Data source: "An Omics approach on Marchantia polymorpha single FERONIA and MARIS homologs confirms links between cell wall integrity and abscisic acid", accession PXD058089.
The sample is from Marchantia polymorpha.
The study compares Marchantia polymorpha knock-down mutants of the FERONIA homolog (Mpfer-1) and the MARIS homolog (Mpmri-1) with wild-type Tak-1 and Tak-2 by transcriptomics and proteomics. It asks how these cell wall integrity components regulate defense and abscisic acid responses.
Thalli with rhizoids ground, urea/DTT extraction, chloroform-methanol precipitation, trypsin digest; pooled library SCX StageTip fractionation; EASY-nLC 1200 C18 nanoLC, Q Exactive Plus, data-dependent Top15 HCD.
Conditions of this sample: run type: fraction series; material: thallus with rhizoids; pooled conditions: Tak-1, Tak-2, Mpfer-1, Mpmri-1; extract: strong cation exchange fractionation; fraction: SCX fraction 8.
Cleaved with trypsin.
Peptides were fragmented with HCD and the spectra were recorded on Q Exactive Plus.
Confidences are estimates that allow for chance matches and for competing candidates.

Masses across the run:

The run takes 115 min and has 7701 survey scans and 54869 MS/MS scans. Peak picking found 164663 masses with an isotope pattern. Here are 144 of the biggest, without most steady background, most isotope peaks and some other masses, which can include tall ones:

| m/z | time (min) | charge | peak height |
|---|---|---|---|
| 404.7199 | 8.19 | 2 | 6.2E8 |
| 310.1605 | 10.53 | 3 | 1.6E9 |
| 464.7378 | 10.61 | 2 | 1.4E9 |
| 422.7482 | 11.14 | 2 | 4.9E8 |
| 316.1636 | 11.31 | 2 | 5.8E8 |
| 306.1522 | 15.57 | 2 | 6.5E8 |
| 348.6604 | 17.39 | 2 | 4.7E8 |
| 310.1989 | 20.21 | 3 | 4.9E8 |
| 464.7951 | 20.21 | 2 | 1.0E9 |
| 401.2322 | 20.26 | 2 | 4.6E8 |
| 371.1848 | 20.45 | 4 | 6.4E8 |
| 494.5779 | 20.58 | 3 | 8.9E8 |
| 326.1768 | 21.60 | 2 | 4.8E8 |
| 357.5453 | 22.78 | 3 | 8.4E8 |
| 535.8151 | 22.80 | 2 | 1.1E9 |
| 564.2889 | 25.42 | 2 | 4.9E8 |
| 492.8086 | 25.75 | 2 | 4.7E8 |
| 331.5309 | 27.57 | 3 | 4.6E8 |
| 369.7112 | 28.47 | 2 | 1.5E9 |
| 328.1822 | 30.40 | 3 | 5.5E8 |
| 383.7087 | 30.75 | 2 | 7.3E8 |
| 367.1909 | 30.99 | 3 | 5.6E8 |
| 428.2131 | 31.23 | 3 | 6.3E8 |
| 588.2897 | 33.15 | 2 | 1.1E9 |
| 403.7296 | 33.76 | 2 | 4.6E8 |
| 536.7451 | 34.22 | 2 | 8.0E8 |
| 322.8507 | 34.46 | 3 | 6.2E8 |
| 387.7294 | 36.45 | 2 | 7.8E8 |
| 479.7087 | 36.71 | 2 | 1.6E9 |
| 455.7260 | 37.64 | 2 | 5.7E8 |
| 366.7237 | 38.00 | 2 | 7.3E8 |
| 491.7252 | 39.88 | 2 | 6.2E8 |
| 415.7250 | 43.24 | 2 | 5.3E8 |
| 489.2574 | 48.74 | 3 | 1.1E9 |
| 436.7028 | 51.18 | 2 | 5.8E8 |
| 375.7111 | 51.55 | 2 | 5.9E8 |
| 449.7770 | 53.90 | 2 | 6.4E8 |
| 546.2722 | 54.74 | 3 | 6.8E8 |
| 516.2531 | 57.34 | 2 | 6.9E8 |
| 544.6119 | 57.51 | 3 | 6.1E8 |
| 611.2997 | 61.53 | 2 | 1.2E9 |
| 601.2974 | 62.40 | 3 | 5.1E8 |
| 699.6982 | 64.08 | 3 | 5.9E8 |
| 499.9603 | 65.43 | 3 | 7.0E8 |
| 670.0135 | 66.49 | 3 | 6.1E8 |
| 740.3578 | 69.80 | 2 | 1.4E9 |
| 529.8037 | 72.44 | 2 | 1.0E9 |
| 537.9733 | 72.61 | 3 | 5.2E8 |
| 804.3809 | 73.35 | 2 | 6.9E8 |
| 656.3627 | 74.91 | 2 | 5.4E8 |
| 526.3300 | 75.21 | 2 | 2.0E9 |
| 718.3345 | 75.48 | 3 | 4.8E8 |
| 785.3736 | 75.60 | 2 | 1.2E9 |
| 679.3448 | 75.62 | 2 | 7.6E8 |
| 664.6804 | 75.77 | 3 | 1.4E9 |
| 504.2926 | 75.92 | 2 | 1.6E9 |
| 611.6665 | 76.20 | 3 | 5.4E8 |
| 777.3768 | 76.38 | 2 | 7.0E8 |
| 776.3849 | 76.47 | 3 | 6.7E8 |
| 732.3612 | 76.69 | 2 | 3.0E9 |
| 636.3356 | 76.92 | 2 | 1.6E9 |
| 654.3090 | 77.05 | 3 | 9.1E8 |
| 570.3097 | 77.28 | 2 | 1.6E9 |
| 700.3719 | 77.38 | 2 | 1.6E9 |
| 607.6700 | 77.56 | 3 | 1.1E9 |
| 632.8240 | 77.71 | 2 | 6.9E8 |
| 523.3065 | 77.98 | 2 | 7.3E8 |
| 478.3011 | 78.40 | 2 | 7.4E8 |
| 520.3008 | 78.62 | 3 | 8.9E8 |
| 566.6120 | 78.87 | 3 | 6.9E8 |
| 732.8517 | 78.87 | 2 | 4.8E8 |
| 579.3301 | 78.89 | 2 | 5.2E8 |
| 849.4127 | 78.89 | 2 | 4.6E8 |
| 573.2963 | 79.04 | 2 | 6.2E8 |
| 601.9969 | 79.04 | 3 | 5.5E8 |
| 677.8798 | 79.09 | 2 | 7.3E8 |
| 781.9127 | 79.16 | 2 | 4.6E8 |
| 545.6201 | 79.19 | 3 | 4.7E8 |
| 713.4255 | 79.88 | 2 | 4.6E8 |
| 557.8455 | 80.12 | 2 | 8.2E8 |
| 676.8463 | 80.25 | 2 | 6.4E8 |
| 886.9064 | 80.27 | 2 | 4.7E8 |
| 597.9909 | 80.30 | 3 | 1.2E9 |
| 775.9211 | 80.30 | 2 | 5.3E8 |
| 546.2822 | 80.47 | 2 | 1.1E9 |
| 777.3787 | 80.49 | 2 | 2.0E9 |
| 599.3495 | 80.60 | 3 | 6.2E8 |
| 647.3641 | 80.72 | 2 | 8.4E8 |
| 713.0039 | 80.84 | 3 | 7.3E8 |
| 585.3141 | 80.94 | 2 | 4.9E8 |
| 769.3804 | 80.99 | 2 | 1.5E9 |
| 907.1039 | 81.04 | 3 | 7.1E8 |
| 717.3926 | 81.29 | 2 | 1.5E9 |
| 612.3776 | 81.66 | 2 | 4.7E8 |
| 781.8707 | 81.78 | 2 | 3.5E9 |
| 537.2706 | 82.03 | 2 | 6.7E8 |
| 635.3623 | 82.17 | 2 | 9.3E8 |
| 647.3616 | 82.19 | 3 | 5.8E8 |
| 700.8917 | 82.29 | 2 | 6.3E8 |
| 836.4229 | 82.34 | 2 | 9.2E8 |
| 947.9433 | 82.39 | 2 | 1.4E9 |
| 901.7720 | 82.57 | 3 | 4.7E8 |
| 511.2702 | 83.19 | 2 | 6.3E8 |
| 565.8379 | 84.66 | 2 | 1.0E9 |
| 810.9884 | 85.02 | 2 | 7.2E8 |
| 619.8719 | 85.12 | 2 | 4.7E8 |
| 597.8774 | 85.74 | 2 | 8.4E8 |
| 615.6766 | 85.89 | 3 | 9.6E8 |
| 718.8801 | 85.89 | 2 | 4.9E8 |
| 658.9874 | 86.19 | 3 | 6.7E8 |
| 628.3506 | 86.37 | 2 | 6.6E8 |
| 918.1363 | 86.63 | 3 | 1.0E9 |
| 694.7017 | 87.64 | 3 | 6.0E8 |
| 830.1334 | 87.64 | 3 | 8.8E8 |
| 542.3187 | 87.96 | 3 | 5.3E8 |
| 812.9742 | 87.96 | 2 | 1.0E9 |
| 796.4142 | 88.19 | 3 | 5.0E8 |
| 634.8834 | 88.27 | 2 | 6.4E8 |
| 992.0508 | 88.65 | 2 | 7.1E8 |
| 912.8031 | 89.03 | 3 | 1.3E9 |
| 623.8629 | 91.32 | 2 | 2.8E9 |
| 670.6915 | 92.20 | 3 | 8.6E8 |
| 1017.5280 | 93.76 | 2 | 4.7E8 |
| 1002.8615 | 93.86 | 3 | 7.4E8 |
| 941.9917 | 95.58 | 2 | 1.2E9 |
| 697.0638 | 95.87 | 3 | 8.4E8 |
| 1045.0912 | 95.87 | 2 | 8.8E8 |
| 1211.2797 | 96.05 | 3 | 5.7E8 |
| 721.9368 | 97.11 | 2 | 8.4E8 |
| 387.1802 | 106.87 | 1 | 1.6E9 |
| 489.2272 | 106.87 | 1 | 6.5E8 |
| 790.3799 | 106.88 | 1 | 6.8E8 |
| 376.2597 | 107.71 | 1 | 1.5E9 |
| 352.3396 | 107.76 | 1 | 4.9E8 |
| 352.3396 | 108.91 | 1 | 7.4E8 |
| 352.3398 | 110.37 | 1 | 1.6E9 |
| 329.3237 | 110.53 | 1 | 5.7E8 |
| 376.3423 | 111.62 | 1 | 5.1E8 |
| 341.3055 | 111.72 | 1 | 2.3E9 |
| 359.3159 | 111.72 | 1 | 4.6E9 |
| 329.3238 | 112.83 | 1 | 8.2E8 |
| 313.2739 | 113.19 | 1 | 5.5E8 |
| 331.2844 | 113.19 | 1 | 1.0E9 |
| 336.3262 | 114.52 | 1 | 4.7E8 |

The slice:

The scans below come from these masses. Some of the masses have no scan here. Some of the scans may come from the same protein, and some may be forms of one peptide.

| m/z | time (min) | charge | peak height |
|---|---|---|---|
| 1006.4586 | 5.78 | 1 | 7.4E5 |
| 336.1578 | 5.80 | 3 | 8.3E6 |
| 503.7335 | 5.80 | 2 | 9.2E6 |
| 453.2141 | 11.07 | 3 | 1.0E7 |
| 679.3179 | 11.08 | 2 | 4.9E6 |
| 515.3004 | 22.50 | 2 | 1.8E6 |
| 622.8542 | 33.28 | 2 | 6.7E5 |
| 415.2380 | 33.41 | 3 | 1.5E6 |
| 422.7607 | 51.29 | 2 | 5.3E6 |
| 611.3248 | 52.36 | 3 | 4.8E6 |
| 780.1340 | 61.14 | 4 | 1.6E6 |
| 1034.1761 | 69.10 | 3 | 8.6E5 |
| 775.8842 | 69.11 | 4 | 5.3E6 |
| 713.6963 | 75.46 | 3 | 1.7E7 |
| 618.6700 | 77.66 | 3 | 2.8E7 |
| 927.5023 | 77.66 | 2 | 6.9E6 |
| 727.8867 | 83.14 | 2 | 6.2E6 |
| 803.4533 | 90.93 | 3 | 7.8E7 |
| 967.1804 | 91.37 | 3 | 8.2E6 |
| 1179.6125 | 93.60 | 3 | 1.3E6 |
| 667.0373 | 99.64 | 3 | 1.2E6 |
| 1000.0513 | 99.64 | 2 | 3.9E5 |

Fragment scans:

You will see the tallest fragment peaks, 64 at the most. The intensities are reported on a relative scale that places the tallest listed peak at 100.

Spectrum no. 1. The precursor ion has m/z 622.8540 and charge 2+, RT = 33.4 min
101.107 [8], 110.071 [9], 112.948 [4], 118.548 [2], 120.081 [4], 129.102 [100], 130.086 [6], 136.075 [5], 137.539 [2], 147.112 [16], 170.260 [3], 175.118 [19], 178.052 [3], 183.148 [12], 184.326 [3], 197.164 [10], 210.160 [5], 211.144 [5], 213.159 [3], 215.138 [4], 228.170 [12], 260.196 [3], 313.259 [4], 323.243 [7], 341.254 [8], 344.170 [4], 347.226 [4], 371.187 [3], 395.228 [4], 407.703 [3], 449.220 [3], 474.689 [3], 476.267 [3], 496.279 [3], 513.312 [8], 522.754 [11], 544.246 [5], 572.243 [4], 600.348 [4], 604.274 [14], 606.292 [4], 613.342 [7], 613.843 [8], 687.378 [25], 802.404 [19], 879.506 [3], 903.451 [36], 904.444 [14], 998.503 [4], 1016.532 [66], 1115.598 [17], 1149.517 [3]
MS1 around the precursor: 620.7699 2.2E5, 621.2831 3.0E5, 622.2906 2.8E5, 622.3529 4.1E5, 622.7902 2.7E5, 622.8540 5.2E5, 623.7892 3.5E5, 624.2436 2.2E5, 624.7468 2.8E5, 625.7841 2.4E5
Call: KVLTDSSPQLR selected as M+1
Confidence in the match: 99%
Labelled peaks: 1016.532: y9; 903.451: y8; 687.378: y6; 175.118: y1; 802.404: y7; 1115.598: y10; 228.170: b2; 513.312: y4; 101.107: a1; 341.254: b3; 613.843: precursor-NH3++; 613.342: precursor-H2O++; 323.243: b3-H2O; 211.144: b2-NH3; 210.160: b2-H2O; 313.259: a3; 600.348: y5; 215.138: internal LT; 213.159: internal VL

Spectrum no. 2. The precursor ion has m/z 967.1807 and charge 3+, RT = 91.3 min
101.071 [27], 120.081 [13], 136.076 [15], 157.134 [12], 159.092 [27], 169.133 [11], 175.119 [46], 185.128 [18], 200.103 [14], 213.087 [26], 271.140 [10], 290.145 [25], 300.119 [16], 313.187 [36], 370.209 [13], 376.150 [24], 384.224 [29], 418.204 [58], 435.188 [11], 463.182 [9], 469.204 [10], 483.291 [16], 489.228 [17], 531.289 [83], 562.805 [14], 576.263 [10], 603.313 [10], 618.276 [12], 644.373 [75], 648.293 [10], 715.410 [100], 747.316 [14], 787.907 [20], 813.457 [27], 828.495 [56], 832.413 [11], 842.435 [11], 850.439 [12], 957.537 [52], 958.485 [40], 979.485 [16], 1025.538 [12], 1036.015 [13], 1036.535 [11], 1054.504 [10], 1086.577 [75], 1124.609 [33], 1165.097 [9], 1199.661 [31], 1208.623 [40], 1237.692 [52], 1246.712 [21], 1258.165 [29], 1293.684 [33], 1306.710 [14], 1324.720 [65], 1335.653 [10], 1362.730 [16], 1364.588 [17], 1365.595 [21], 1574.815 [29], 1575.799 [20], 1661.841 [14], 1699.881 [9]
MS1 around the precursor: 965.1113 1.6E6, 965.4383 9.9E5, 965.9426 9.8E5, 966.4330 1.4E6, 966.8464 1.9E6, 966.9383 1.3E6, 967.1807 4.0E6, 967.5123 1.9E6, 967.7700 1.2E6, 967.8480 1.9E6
Call: IAQAVSSRPDVISPDYLEELALLQDR selected as M+1
Confidence in the match: 99%
Labelled peaks: 715.410: y6; 531.289: y4; 1086.577: y9; 644.373: y5; 1324.720: b13; 418.204: y3; 828.495: y7; 957.537: y8; 1237.692: b12; 175.119: y1; 1208.623: y21++; 313.187: b3; 1293.684: y23++; 1124.609: b11; 1199.661: y10; 1574.815: y13; 384.224: b4; 1258.165: y22++; 101.071: Imm-Q; 813.457: b8; 213.087: internal PD; 290.145: y2; 376.150: internal PDY; 787.907: y13++; 185.128: b2; 483.291: b5; 1362.730: y11; 300.119: internal SPD; 136.076: Imm-Y; 200.103: internal AQ; 1306.710: b13-H2O; 562.805: b11++; 1661.841: y14; 747.316: internal PDYLEE; 370.209: internal AQAV; 1036.015: b19++; 850.439: b16++; 1025.538: b10; 157.134: a2; 618.276: internal PDYLE; 271.140: internal AQA; 1165.097: y20++; 1699.881: b16; 463.182: internal SPDY

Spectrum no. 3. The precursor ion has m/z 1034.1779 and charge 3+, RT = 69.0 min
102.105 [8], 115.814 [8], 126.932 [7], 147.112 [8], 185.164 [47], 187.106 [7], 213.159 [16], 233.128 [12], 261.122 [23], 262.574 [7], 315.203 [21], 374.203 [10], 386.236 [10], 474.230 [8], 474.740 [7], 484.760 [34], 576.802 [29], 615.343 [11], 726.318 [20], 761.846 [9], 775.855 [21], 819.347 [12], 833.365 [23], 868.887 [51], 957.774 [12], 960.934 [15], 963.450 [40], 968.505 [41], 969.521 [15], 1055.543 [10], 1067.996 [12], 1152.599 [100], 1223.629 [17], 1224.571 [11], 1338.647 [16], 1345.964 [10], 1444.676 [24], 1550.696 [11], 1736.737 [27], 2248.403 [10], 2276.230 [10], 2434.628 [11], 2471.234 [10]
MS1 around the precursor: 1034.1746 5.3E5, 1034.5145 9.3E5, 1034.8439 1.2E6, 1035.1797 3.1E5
Call: LVPYLSKEEDKDMDVDAPSPAGQTQAPAK
Confidence in the match: 90%
Labelled peaks: 1152.599: y12; 185.164: a2; 968.505: y10; 963.450: y27+++; 484.760: y10++; 576.802: y12++; 1444.676: y27++; 261.122: internal PY; 315.203: y3; 1223.629: y13; 1338.647: y14; 213.159: b2; 233.128: internal PY-CO; 615.343: y6; 374.203: internal PYL; 386.236: y4; 1055.543: y11; 147.112: y1

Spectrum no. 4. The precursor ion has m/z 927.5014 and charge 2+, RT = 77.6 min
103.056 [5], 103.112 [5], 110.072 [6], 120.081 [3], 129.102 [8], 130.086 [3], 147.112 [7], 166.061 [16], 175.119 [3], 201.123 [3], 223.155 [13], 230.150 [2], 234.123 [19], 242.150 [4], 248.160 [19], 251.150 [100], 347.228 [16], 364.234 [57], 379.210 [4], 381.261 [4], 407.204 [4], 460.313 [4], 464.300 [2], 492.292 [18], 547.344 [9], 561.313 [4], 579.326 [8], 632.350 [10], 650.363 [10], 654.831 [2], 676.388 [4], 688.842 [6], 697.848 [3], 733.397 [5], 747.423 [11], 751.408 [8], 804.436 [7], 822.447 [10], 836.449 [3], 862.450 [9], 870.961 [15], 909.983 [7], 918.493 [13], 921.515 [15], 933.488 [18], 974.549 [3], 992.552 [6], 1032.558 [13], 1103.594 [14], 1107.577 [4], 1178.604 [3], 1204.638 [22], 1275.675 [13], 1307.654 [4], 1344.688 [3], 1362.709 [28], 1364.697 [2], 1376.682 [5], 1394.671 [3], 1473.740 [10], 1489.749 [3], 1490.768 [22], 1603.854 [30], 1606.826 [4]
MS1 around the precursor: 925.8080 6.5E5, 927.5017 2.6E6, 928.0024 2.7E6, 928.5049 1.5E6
Call: LHLQSATAVADAESIVTK
Confidence in the match: 99%
Labelled peaks: 251.150: b2; 364.234: b3; 1603.854: y16; 1362.709: y14; 1490.768: y15; 1204.638: y12; 248.160: y2; 933.488: y9; 492.292: b4; 347.228: y3; 921.515: b9; 870.961: y17++; 1103.594: y11; 1032.558: y10; 1275.675: y13; 918.493: precursor-H2O++; 223.155: a2; 747.423: y7; 650.363: b6; 1473.740: y15-NH3; 822.447: b8; 632.350: b6-H2O; 862.450: y8; 547.344: y5; 579.326: b5; 751.408: b7; 129.102: y1-H2O; 804.436: b8-H2O; 147.112: y1; 688.842: b14-H2O++; 110.072: Imm-H; 992.552: b10; 733.397: b7-H2O; 1376.682: b14-H2O; 1107.577: b11; 379.210: internal HLQ; 561.313: b5-H2O; 676.388: y6; 1307.654: b13; 460.313: y4; 1606.826: b16; 242.150: internal LQ; 697.848: b14++; 130.086: y1-NH3; 1489.749: b15-H2O; 974.549: b10-H2O; 201.123: internal SI; 1344.688: y14-H2O; 1178.604: b12; 230.150: y2-H2O; 464.300: a4

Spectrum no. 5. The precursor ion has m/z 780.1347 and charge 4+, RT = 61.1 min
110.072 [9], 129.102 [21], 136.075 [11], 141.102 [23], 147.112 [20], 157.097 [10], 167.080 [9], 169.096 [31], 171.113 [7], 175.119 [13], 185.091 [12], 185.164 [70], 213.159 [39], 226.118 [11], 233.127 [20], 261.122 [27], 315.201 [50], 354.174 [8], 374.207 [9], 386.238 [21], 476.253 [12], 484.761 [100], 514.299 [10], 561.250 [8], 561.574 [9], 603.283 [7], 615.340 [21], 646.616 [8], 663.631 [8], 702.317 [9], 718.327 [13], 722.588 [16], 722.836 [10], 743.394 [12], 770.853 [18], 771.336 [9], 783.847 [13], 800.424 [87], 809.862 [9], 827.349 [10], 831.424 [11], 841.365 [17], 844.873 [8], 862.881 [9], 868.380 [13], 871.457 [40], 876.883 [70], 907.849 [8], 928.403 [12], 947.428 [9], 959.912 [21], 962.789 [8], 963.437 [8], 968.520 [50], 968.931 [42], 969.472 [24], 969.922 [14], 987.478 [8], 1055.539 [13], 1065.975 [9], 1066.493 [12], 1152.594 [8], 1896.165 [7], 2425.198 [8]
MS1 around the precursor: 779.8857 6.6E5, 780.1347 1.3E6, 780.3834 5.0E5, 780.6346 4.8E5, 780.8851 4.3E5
Call: LVPYLSKEEDKDM(ox)DVDAPSPAGQTQAPAK selected as M+1
Confidence in the match: 85%
Other candidates: none of these (prob. 15%)
Labelled peaks: 484.761: y10++; 800.424: y8; 185.164: a2; 315.201: y3; 968.520: y10; 871.457: y9; 213.159: b2; 169.096: internal AP; 261.122: internal PY; 141.102: internal AP-CO; 386.238: y4; 615.340: y6; 129.102: y1-H2O; 233.127: internal PY-CO; 147.112: y1; 1055.539: y11; 1066.493: b19-NH3++; 185.091: internal PS; 476.253: y10-NH3++; 743.394: y7; 226.118: internal PAG; 136.075: Imm-Y; 157.097: internal PS-CO; 514.299: y5; 167.080: internal PS-H2O; 1065.975: b19-H2O++; 374.207: internal PYL; 947.428: b16++; 354.174: internal PAGQ; 1152.594: y12; 963.437: y19-NH3++

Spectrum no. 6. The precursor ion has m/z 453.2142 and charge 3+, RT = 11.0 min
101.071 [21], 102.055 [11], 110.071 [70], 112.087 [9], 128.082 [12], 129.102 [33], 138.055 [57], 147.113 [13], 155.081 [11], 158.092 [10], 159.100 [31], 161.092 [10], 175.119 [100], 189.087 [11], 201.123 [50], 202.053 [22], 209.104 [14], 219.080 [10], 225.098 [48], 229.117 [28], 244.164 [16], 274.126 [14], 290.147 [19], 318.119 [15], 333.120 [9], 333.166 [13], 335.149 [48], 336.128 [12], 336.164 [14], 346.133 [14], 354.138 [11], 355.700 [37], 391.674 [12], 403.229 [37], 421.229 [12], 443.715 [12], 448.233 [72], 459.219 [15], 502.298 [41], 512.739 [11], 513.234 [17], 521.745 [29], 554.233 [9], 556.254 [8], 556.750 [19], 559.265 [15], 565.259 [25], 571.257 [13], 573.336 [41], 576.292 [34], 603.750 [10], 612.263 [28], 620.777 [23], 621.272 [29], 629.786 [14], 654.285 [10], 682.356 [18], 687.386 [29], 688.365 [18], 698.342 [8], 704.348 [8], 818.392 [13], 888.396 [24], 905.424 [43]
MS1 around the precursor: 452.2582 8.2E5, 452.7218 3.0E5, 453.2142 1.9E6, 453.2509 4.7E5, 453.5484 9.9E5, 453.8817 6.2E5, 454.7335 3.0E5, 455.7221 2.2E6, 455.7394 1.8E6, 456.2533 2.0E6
Call: VESHSNQQLC(cam)R
Confidence in the match: 99%
Labelled peaks: 175.119: y1; 448.233: y3; 110.071: Imm-H; 201.123: a2; 335.149: y2; 225.098: internal SH; 905.424: y7; 576.292: y4; 521.745: y8++; 621.272: y10-NH3++; 229.117: b2; 565.259: y9++; 888.396: y7-NH3; 620.777: y10-H2O++; 101.071: Imm-Q; 556.750: y9-NH3++; 513.234: y8-NH3++; 559.265: y4-NH3; 318.119: y2-NH3; 629.786: y10++; 818.392: y6; 391.674: b7++; 336.128: internal ESH-H2O; 102.055: Imm-E; 512.739: y8-H2O++; 354.138: internal ESH; 158.092: y1-NH3; 654.285: b6; 112.087: Imm-R-NH3; 704.348: y5; 556.254: y9-H2O++

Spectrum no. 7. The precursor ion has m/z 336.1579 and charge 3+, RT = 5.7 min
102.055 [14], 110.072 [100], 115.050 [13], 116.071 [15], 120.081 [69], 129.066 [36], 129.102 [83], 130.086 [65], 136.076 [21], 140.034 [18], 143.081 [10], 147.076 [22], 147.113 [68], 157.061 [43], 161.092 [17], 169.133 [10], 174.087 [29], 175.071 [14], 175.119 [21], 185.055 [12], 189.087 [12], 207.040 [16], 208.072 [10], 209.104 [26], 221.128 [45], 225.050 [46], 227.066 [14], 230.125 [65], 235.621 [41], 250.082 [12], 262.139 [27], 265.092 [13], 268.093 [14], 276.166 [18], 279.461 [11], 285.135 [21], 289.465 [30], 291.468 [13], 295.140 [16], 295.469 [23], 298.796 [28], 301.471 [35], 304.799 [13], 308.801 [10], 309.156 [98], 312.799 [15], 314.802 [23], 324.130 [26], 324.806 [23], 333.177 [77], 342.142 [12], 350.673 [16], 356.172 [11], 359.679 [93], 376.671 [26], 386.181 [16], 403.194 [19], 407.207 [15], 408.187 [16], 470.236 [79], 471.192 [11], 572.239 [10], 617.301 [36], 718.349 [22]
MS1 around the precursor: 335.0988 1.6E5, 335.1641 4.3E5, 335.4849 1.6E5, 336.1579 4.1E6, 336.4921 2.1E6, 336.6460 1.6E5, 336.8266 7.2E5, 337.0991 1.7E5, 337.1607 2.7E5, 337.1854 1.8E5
Call: NSSTFHADK
Confidence in the match: 99%
Labelled peaks: 110.072: Imm-H; 309.156: y5++; 359.679: y6++; 129.102: y1-H2O; 470.236: y4; 333.177: y3; 120.081: Imm-F; 147.113: y1; 130.086: y1-NH3; 157.061: internal SS-H2O; 235.621: y4++; 617.301: y5; 174.087: a2; 262.139: y2; 324.130: internal HAD; 209.104: internal HA; 147.076: internal SS-CO; 718.349: y6; 285.135: internal FH; 403.194: y7++; 161.092: internal ST-CO; 386.181: internal TFH; 350.673: y6-H2O++; 175.071: internal SS; 189.087: internal ST; 185.055: b2-NH3; 356.172: internal FHA

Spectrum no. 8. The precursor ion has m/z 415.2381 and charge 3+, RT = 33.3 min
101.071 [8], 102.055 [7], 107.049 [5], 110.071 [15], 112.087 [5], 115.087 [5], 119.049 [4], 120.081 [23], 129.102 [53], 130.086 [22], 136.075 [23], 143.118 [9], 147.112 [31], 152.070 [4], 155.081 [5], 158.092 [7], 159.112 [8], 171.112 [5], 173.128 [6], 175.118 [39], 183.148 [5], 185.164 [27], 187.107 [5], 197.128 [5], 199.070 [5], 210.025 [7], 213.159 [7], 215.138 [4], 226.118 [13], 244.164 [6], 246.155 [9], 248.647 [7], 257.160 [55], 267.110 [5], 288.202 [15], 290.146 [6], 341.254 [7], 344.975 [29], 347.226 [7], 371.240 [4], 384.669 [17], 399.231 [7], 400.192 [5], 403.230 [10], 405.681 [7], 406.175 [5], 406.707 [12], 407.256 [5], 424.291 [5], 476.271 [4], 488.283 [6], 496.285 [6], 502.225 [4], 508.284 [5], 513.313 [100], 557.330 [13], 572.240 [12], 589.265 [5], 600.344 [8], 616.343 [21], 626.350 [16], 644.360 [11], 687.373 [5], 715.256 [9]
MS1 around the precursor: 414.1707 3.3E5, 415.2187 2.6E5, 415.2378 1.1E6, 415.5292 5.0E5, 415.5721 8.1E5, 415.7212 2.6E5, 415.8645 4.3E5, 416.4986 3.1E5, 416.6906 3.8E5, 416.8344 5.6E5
Call: KVLTDSSPQLR
Confidence in the match: 99%
Labelled peaks: 513.313: y4; 257.160: y4++; 175.118: y1; 626.350: b6-H2O; 288.202: y2; 557.330: b5; 644.360: b6; 101.071: Imm-Q; 600.344: y5; 248.647: y4-NH3++; 158.092: y1-NH3; 399.231: y3-NH3; 341.254: b3; 496.285: y4-NH3; 112.087: Imm-R-NH3; 424.291: b4-H2O; 687.373: y6

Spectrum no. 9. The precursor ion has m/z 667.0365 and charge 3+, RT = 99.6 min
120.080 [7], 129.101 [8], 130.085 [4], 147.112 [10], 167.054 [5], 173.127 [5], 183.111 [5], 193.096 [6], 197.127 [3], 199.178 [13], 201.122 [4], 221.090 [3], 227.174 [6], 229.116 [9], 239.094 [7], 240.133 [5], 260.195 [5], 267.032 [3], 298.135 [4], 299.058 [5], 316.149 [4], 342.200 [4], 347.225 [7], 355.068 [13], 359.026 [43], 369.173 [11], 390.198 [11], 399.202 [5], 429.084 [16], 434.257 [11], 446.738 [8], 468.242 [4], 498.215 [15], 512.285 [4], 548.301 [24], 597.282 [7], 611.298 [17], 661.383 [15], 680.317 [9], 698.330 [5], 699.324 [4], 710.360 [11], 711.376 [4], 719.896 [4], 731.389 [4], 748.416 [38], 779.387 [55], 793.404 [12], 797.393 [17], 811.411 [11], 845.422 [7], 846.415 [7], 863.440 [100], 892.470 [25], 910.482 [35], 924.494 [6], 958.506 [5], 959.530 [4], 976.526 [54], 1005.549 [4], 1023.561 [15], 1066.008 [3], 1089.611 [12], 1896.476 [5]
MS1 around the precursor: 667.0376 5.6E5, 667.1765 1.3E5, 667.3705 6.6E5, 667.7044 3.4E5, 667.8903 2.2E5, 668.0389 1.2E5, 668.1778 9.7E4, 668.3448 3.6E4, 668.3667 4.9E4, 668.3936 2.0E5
Call: VPAAEELSLLLDSLNSSLK
Confidence in the match: 99%
Labelled peaks: 863.440: y8; 779.387: b8-H2O; 976.526: y9; 748.416: y7; 910.482: b9; 892.470: b9-H2O; 548.301: y5; 611.298: internal PAAEEL; 797.393: b8; 661.383: y6; 1023.561: b10; 498.215: internal PAAEE; 199.178: internal LL-CO; 1089.611: y10; 710.360: b7; 434.257: y4; 369.173: internal PAAE; 147.112: y1; 229.116: internal LD; 129.101: y1-H2O; 845.422: y8-H2O; 347.225: y3; 597.282: b6; 846.415: y8-NH3; 227.174: internal LL; 958.506: y9-H2O; 173.127: internal LS-CO; 260.195: y2; 240.133: internal PAA; 183.111: internal LS-H2O; 316.149: internal LDS; 201.122: internal LS; 1005.549: b10-H2O; 342.200: internal LLD; 468.242: b5; 298.135: internal LDS-H2O; 130.085: y1-NH3; 731.389: y7-NH3; 197.127: b2

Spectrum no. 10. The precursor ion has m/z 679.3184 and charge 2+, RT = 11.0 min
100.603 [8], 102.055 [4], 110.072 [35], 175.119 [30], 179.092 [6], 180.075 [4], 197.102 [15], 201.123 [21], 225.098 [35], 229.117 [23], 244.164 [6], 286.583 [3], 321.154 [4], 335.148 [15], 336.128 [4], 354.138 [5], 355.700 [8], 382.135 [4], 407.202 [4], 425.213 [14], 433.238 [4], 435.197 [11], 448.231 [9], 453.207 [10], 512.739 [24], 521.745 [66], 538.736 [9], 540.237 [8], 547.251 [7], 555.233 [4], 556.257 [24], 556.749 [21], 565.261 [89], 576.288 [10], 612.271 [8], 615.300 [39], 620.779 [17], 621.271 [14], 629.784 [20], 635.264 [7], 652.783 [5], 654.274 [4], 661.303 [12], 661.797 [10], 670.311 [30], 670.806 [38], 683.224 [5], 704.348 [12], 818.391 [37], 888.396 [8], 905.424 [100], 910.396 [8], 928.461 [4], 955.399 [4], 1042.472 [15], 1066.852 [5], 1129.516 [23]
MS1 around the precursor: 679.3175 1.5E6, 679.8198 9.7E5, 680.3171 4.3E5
The same neutral mass as scan 6, at another charge and at about the same time. Recurring here: that scan's y3, y4, y5, y6, y7, y8++, y9++ and y10++.
Call: VESHSNQQLC(cam)R
Confidence in the match: 99%
Labelled peaks: 905.424: y7; 565.261: y9++; 521.745: y8++; 670.806: precursor-NH3++; 818.391: y6; 110.072: Imm-H; 225.098: internal SH; 175.119: y1; 670.311: precursor-H2O++; 512.739: y8-H2O++; 556.257: y9-H2O++; 1129.516: y9; 229.117: b2; 556.749: y9-NH3++; 201.123: a2; 629.784: y10++; 620.779: y10-H2O++; 197.102: internal SH-CO; 335.148: y2; 1042.472: y8; 621.271: y10-NH3++; 425.213: a4; 704.348: y5; 435.197: b4-H2O; 453.207: b4; 576.288: y4; 448.231: y3; 888.396: y7-NH3; 910.396: b8; 540.237: b5; 354.138: internal ESH; 654.274: b6; 336.128: internal ESH-H2O; 102.055: Imm-E

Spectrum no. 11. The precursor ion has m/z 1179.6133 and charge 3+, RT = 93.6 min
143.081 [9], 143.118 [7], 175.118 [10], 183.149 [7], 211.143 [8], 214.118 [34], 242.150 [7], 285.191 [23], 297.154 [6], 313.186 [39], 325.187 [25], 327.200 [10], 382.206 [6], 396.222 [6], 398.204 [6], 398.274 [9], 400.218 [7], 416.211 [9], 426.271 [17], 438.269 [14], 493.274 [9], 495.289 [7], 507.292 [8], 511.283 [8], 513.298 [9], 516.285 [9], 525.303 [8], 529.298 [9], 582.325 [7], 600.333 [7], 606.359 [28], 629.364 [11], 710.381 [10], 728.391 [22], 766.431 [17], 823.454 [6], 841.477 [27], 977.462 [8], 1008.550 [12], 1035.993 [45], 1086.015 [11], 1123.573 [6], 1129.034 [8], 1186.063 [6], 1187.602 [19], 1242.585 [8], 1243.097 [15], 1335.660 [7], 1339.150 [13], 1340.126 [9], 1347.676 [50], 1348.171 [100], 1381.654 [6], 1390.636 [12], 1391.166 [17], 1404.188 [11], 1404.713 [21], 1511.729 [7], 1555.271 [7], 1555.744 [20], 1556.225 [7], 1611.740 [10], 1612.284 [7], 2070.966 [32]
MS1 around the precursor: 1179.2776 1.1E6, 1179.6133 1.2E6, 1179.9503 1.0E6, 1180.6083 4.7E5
Call: AAAVLSSQLPINLSVPSQFTEEEDLEHLNNLR selected as M+2
Confidence in the match: 95%
Labelled peaks: 1348.171: y23++ isotope; 1347.676: y23++; 1035.993: y17++; 313.186: b4; 214.118: b3; 2070.966: y17; 841.477: b9; 325.187: internal PIN; 285.191: a4; 728.391: b8; 426.271: b5; 766.431: y6; 1243.097: y21++ isotope; 438.269: internal LPIN; 1339.150: y23-NH3++; 1008.550: y8; 1404.188: y24++; 629.364: y5; 1611.740: y13; 175.118: y1; 710.381: b8-H2O; 398.274: a5; 516.285: y4; 143.081: b2; 513.298: b6; 416.211: internal LSSQ; 493.274: internal LEHL; 1242.585: y21++; 525.303: internal PINLS; 211.143: internal LP; 1129.034: y19++; 242.150: internal QL; 582.325: b7-H2O; 1555.271: y27++; 495.289: b6-H2O; 183.149: internal LP-CO; 600.333: b7; 1381.654: y11; 823.454: b9-H2O; 1123.573: y9

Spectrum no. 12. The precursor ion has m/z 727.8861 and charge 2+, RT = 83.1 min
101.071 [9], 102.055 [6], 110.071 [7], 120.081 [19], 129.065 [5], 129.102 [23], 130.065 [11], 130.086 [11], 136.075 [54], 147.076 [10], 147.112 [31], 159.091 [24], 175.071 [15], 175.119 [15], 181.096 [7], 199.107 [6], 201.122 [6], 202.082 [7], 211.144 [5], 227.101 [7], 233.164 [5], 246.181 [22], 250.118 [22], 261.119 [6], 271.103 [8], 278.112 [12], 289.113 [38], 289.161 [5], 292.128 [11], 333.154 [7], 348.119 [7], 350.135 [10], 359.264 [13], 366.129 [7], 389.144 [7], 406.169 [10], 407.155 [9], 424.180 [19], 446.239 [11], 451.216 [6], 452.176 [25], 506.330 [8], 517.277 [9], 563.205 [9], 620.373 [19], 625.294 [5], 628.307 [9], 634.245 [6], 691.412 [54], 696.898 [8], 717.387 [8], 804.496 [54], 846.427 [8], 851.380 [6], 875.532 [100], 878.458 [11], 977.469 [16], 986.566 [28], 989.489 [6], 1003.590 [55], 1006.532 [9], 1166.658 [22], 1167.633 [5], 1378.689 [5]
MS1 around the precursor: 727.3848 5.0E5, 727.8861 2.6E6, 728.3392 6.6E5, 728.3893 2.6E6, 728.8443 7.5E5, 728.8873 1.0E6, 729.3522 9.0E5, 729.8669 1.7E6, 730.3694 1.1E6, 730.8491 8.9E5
Call: SSNYQALANFIVK
Confidence in the match: 99%
Labelled peaks: 875.532: y8; 1003.590: y9; 136.075: Imm-Y; 804.496: y7; 691.412: y6; 289.113: b3; 147.112: y1; 986.566: y9-NH3; 452.176: b4; 129.102: y1-H2O; 250.118: internal NY-CO; 246.181: y2; 1166.658: y10; 120.081: Imm-F; 424.180: a4; 620.373: y5; 175.071: b2; 359.264: y3; 278.112: internal NY; 292.128: internal YQ; 446.239: internal LANF; 130.086: y1-NH3; 406.169: internal NYQ; 147.076: a2; 101.071: Imm-Q; 563.205: b5-NH3; 506.330: y4; 271.103: b3-H2O; 333.154: internal ANF; 202.082: internal SN; 261.119: a3; 634.245: b6-NH3

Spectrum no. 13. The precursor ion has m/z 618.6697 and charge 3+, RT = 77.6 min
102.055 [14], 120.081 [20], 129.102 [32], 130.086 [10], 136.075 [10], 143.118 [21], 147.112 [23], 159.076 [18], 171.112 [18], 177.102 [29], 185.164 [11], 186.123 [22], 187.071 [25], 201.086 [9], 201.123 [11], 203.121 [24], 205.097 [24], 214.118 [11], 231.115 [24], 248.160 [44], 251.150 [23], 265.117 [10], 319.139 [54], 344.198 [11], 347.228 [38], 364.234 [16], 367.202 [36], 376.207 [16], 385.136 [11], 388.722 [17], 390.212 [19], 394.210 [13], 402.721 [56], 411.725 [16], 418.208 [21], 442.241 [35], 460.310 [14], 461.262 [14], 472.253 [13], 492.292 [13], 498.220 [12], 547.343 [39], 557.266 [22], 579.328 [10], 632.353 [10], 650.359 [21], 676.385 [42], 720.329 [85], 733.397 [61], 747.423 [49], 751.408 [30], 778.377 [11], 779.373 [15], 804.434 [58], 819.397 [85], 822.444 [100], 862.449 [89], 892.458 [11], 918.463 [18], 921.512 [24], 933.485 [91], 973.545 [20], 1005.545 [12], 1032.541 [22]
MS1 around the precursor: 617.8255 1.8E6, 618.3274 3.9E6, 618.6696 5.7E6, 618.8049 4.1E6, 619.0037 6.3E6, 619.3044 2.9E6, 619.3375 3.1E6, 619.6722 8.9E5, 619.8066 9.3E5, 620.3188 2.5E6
The same neutral mass as scan 4, at another charge and at about the same time. The peaks in common include that scan's y2, y3, y4, y5, y6, y7, y8 and y9.
Call: LHLQSATAVADAESIVTK
Confidence in the match: 99%
Labelled peaks: 822.444: b8; 933.485: y9; 862.449: y8; 733.397: b7-H2O; 804.434: b8-H2O; 402.721: b8-H2O++; 747.423: y7; 248.160: y2; 676.385: y6; 547.343: y5; 347.228: y3; 367.202: b7-H2O++; 129.102: y1-H2O; 751.408: b7; 187.071: internal AD; 921.512: b9; 147.112: y1; 251.150: b2; 650.359: b6; 143.118: internal AV-CO; 159.076: internal SA; 171.112: internal AV; 376.207: b7++; 411.725: b8++; 364.234: b3; 461.262: b9++; 102.055: Imm-E; 460.310: y4; 492.292: b4; 201.123: internal SI; 579.328: b5; 632.353: b6-H2O; 130.086: y1-NH3; 201.086: internal AE

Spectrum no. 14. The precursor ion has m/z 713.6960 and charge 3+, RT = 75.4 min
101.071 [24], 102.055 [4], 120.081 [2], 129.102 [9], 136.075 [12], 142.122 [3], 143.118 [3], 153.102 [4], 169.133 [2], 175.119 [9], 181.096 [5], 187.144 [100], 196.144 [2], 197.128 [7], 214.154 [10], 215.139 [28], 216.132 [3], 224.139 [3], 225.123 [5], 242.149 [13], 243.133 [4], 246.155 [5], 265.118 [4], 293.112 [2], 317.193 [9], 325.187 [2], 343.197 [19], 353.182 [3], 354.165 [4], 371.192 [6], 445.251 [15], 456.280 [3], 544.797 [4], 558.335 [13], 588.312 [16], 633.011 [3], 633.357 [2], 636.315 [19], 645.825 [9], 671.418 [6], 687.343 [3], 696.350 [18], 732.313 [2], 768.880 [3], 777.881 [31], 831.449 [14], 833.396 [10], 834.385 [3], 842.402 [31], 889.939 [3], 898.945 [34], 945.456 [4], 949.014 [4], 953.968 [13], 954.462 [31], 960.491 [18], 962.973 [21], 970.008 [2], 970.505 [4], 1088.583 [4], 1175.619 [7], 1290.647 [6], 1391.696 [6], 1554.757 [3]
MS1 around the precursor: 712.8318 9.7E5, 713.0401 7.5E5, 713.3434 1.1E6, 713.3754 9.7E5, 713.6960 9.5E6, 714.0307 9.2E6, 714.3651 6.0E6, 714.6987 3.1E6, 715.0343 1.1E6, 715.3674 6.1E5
Call: TIQLEYTDSKEC(cam)LLQAAR
Confidence in the match: 99%
Labelled peaks: 187.144: a2; 898.945: y15++; 777.881: y13++; 842.402: y14++; 954.462: y16-NH3++; 215.139: b2; 101.071: Imm-Q; 962.973: y16++; 343.197: b3; 696.350: y12++; 960.491: y8; 588.312: y10++; 445.251: y4; 831.449: y7; 953.968: y16-H2O++; 558.335: y5; 242.149: internal IQ; 136.075: Imm-Y; 833.396: y14-H2O++; 214.154: internal IQ-CO; 175.119: y1; 317.193: y3; 645.825: y11++; 197.128: b2-H2O; 1175.619: y10; 1391.696: y12; 1290.647: y11; 371.192: internal QLE; 671.418: y6; 225.123: internal LE-H2O; 246.155: y2; 1088.583: y9; 243.133: internal LE; 102.055: Imm-E; 265.118: internal YT; 544.797: y9++; 768.880: y13-H2O++; 1554.757: y13; 216.132: internal SK; 456.280: b4; 889.939: y15-H2O++; 353.182: internal QLE-H2O; 687.343: y12-H2O++; 293.112: internal EY; 325.187: b3-H2O

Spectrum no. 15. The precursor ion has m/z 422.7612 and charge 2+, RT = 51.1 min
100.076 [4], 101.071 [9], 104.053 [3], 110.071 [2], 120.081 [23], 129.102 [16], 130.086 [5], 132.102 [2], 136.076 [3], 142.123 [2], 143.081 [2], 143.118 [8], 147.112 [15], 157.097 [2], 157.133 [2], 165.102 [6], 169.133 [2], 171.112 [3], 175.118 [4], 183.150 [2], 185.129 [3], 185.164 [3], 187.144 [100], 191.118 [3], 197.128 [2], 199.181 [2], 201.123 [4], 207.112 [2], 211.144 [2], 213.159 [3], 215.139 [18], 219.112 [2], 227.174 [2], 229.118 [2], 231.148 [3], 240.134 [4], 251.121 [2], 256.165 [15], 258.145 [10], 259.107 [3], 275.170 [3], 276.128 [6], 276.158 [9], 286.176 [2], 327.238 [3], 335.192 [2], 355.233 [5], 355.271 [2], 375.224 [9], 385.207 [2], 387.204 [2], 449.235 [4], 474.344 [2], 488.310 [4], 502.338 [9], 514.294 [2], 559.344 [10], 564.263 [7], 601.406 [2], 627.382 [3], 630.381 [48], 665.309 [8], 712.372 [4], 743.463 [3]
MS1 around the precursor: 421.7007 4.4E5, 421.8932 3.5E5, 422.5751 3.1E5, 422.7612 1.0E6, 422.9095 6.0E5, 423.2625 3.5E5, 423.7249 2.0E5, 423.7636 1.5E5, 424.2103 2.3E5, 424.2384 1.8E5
Call: TLAALVEK
Confidence in the match: 99%
Labelled peaks: 187.144: a2; 630.381: y6; 215.139: b2; 129.102: y1-H2O; 147.112: y1; 256.165: internal LAA; 559.344: y5; 258.145: y2-H2O; 276.158: y2; 375.224: y3; 130.086: y1-NH3; 355.233: internal AALV; 488.310: y4; 201.123: internal VE-CO; 743.463: y7; 185.129: internal LA; 213.159: internal LV; 185.164: internal LV-CO; 157.133: internal LA-CO; 197.128: b2-H2O; 286.176: b3; 229.118: internal VE; 143.081: internal AA

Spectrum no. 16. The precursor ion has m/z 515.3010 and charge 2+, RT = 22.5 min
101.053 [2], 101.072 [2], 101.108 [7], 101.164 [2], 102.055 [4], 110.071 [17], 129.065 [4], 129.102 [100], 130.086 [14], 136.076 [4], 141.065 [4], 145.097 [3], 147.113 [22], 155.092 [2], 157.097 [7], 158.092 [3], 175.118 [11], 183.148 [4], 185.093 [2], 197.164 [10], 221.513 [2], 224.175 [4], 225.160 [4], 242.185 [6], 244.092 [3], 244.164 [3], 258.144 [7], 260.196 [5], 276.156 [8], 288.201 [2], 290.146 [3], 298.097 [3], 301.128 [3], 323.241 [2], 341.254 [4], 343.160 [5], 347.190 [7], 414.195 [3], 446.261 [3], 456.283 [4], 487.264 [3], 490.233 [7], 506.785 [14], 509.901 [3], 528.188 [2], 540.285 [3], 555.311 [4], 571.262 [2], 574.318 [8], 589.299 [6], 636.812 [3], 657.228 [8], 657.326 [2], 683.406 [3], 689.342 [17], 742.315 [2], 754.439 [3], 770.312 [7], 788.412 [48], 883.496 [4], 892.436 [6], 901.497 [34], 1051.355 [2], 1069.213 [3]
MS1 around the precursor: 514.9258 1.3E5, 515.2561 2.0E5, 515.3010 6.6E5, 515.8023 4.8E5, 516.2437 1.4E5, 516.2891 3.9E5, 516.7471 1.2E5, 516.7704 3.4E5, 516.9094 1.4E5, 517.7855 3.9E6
Call: KLVDQVAEK
Confidence in the match: 99%
Labelled peaks: 129.102: y1-H2O; 788.412: y7; 901.497: y8; 147.113: y1; 689.342: y6; 130.086: y1-NH3; 506.785: precursor-NH3++; 574.318: y5; 276.156: y2; 101.108: a1; 258.144: y2-H2O; 347.190: y3; 242.185: b2; 343.160: internal VDQ; 225.160: b2-NH3; 224.175: b2-H2O; 883.496: b8; 456.283: b4; 102.055: Imm-E; 341.254: b3; 754.439: b7; 414.195: internal DQVA; 446.261: y4; 683.406: b6; 244.092: internal DQ; 323.241: b3-H2O; 101.072: Imm-Q

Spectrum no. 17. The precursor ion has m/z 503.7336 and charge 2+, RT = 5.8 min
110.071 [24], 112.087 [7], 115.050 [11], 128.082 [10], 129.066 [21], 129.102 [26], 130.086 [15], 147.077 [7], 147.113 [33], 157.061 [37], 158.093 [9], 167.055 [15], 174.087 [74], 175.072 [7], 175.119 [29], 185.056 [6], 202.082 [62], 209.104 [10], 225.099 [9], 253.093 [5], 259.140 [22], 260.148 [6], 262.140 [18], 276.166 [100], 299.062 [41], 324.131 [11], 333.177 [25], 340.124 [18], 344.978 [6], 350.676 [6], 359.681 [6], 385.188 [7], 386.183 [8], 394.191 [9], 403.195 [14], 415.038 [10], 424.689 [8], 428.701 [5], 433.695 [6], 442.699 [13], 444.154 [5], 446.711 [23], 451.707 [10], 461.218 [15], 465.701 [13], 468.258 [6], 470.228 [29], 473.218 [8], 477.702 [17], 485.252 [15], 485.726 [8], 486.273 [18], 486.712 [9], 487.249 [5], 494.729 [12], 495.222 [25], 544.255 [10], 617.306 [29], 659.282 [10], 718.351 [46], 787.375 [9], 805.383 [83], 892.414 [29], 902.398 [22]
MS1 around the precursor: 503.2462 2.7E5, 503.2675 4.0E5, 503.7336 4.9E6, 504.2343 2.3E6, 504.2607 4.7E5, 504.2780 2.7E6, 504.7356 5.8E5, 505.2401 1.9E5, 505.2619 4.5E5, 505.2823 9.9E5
Same neutral mass as scan 7, at another charge and at about the same time. The peaks in common include scan 7's y1, y2, y3, y5, y6, y6++ and y7++.
Call: NSSTFHADK
Confidence in the match: 99%
Labelled peaks: 805.383: y7; 174.087: a2; 202.082: b2; 718.351: y6; 157.061: internal SS-H2O; 147.113: y1; 617.306: y5; 892.414: y8; 129.102: y1-H2O; 495.222: precursor-NH3++; 333.177: y3; 110.071: Imm-H; 446.711: y8++; 262.140: y2; 130.086: y1-NH3; 403.195: y7++; 494.729: precursor-H2O++; 324.131: internal HAD; 209.104: internal HA; 394.191: y7-H2O++; 787.375: y7-H2O; 386.183: internal TFH; 147.077: internal SS-CO; 175.072: internal SS; 359.681: y6++; 185.056: b2-NH3; 350.676: y6-H2O++

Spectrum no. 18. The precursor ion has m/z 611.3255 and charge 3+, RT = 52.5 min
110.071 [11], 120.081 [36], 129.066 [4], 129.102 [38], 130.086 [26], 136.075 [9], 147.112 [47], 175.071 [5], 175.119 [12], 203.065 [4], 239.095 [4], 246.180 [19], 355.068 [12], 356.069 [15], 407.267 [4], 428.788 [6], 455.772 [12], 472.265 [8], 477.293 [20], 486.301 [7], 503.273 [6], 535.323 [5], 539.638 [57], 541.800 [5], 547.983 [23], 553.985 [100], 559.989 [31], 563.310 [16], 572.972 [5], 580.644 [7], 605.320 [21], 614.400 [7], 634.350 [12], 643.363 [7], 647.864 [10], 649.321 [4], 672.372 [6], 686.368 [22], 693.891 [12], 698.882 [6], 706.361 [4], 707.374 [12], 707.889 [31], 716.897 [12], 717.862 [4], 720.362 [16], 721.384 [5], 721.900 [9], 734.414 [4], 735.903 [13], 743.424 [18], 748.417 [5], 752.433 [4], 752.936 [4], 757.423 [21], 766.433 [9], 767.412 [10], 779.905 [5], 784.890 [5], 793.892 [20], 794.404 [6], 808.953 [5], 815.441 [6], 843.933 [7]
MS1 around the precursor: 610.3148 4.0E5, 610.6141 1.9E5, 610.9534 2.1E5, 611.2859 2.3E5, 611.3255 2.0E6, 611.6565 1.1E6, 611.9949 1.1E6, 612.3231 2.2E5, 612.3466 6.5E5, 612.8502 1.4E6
Call: NSSTFHADKTQNLIVR selected as M+1
Confidence in the match: 30%
Other candidates: none of these (prob. 70%)
Labelled peaks: 120.081: Imm-F; 605.320: precursor-NH3+++; 477.293: y8-H2O++; 175.119: y1; 110.071: Imm-H; 647.864: y11++; 486.301: y8++; 614.400: y5; 815.441: y14++; 572.972: y15+++

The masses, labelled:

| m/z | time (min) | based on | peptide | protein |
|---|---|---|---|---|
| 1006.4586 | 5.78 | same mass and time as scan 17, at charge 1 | NSSTFHADK | PCI domain-containing protein (A0A176VMY3) |
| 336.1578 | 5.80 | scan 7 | NSSTFHADK | PCI domain-containing protein (A0A176VMY3) |
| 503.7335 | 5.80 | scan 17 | NSSTFHADK | PCI domain-containing protein (A0A176VMY3) |
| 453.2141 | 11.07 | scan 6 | VESHSNQQLC(cam)R | PCI domain-containing protein (A0A176VMY3) |
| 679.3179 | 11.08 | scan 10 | VESHSNQQLC(cam)R | PCI domain-containing protein (A0A176VMY3) |
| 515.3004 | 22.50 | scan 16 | KLVDQVAEK | DUF676 domain-containing protein (A0A176VSU3) |
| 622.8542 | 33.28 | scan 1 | KVLTDSSPQLR selected as M+1 | Protein kinase domain-containing protein (A0A176WAA8) |
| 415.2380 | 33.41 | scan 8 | KVLTDSSPQLR | Protein kinase domain-containing protein (A0A176WAA8) |
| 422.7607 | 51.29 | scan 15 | TLAALVEK | PCI domain-containing protein (A0A176VMY3) |
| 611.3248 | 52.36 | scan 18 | NSSTFHADKTQNLIVR selected as M+1 (only a guess) | PCI domain-containing protein (A0A176VMY3), if the peptide is right |
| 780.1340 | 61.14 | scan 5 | LVPYLSKEEDKDM(ox)DVDAPSPAGQTQAPAK selected as M+1 | PCI domain-containing protein (A0A176VMY3) |
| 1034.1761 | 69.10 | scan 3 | LVPYLSKEEDKDMDVDAPSPAGQTQAPAK | PCI domain-containing protein (A0A176VMY3) |
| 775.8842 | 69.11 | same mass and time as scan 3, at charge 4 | LVPYLSKEEDKDMDVDAPSPAGQTQAPAK | PCI domain-containing protein (A0A176VMY3) |
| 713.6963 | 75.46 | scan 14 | TIQLEYTDSKEC(cam)LLQAAR | PCI domain-containing protein (A0A176VMY3) |
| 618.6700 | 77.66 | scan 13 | LHLQSATAVADAESIVTK | PCI domain-containing protein (A0A176VMY3) |
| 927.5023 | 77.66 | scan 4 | LHLQSATAVADAESIVTK | PCI domain-containing protein (A0A176VMY3) |
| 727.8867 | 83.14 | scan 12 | SSNYQALANFIVK | DUF676 domain-containing protein (A0A176VSU3) |
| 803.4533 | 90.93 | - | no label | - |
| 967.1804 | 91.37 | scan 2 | IAQAVSSRPDVISPDYLEELALLQDR selected as M+1 | Protein kinase domain-containing protein (A0A176WAA8) |
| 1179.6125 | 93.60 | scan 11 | AAAVLSSQLPINLSVPSQFTEEEDLEHLNNLR selected as M+2 | Protein kinase domain-containing protein (A0A176WAA8) |
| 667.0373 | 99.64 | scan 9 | VPAAEELSLLLDSLNSSLK | Protein kinase domain-containing protein (A0A176WAA8) |
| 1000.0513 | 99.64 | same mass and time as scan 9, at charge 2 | VPAAEELSLLLDSLNSSLK | Protein kinase domain-containing protein (A0A176WAA8) |

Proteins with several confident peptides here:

- Scans 1, 2, 8, 9 and 11: 4 peptides of Protein kinase domain-containing protein (AXG93_4831s1110, A0A176WAA8). These scans cover residues 161-186, 511-521, 607-638 and 671-689 of its 737 residues.
- Scans 3, 4, 5, 6, 7, 10, 13, 14, 15 and 17: 6 peptides of PCI domain-containing protein (AXG93_4170s1120, A0A176VMY3). These scans cover residues 448-455, 502-530, 651-661, 671-688, 755-763 and 799-816 of its 909 residues. Scan 18 may belong here too.
- Scans 12 and 16: 2 peptides of DUF676 domain-containing protein (AXG93_1217s1260, A0A176VSU3). These scans cover residues 142-150 and 279-291 of its 316 residues.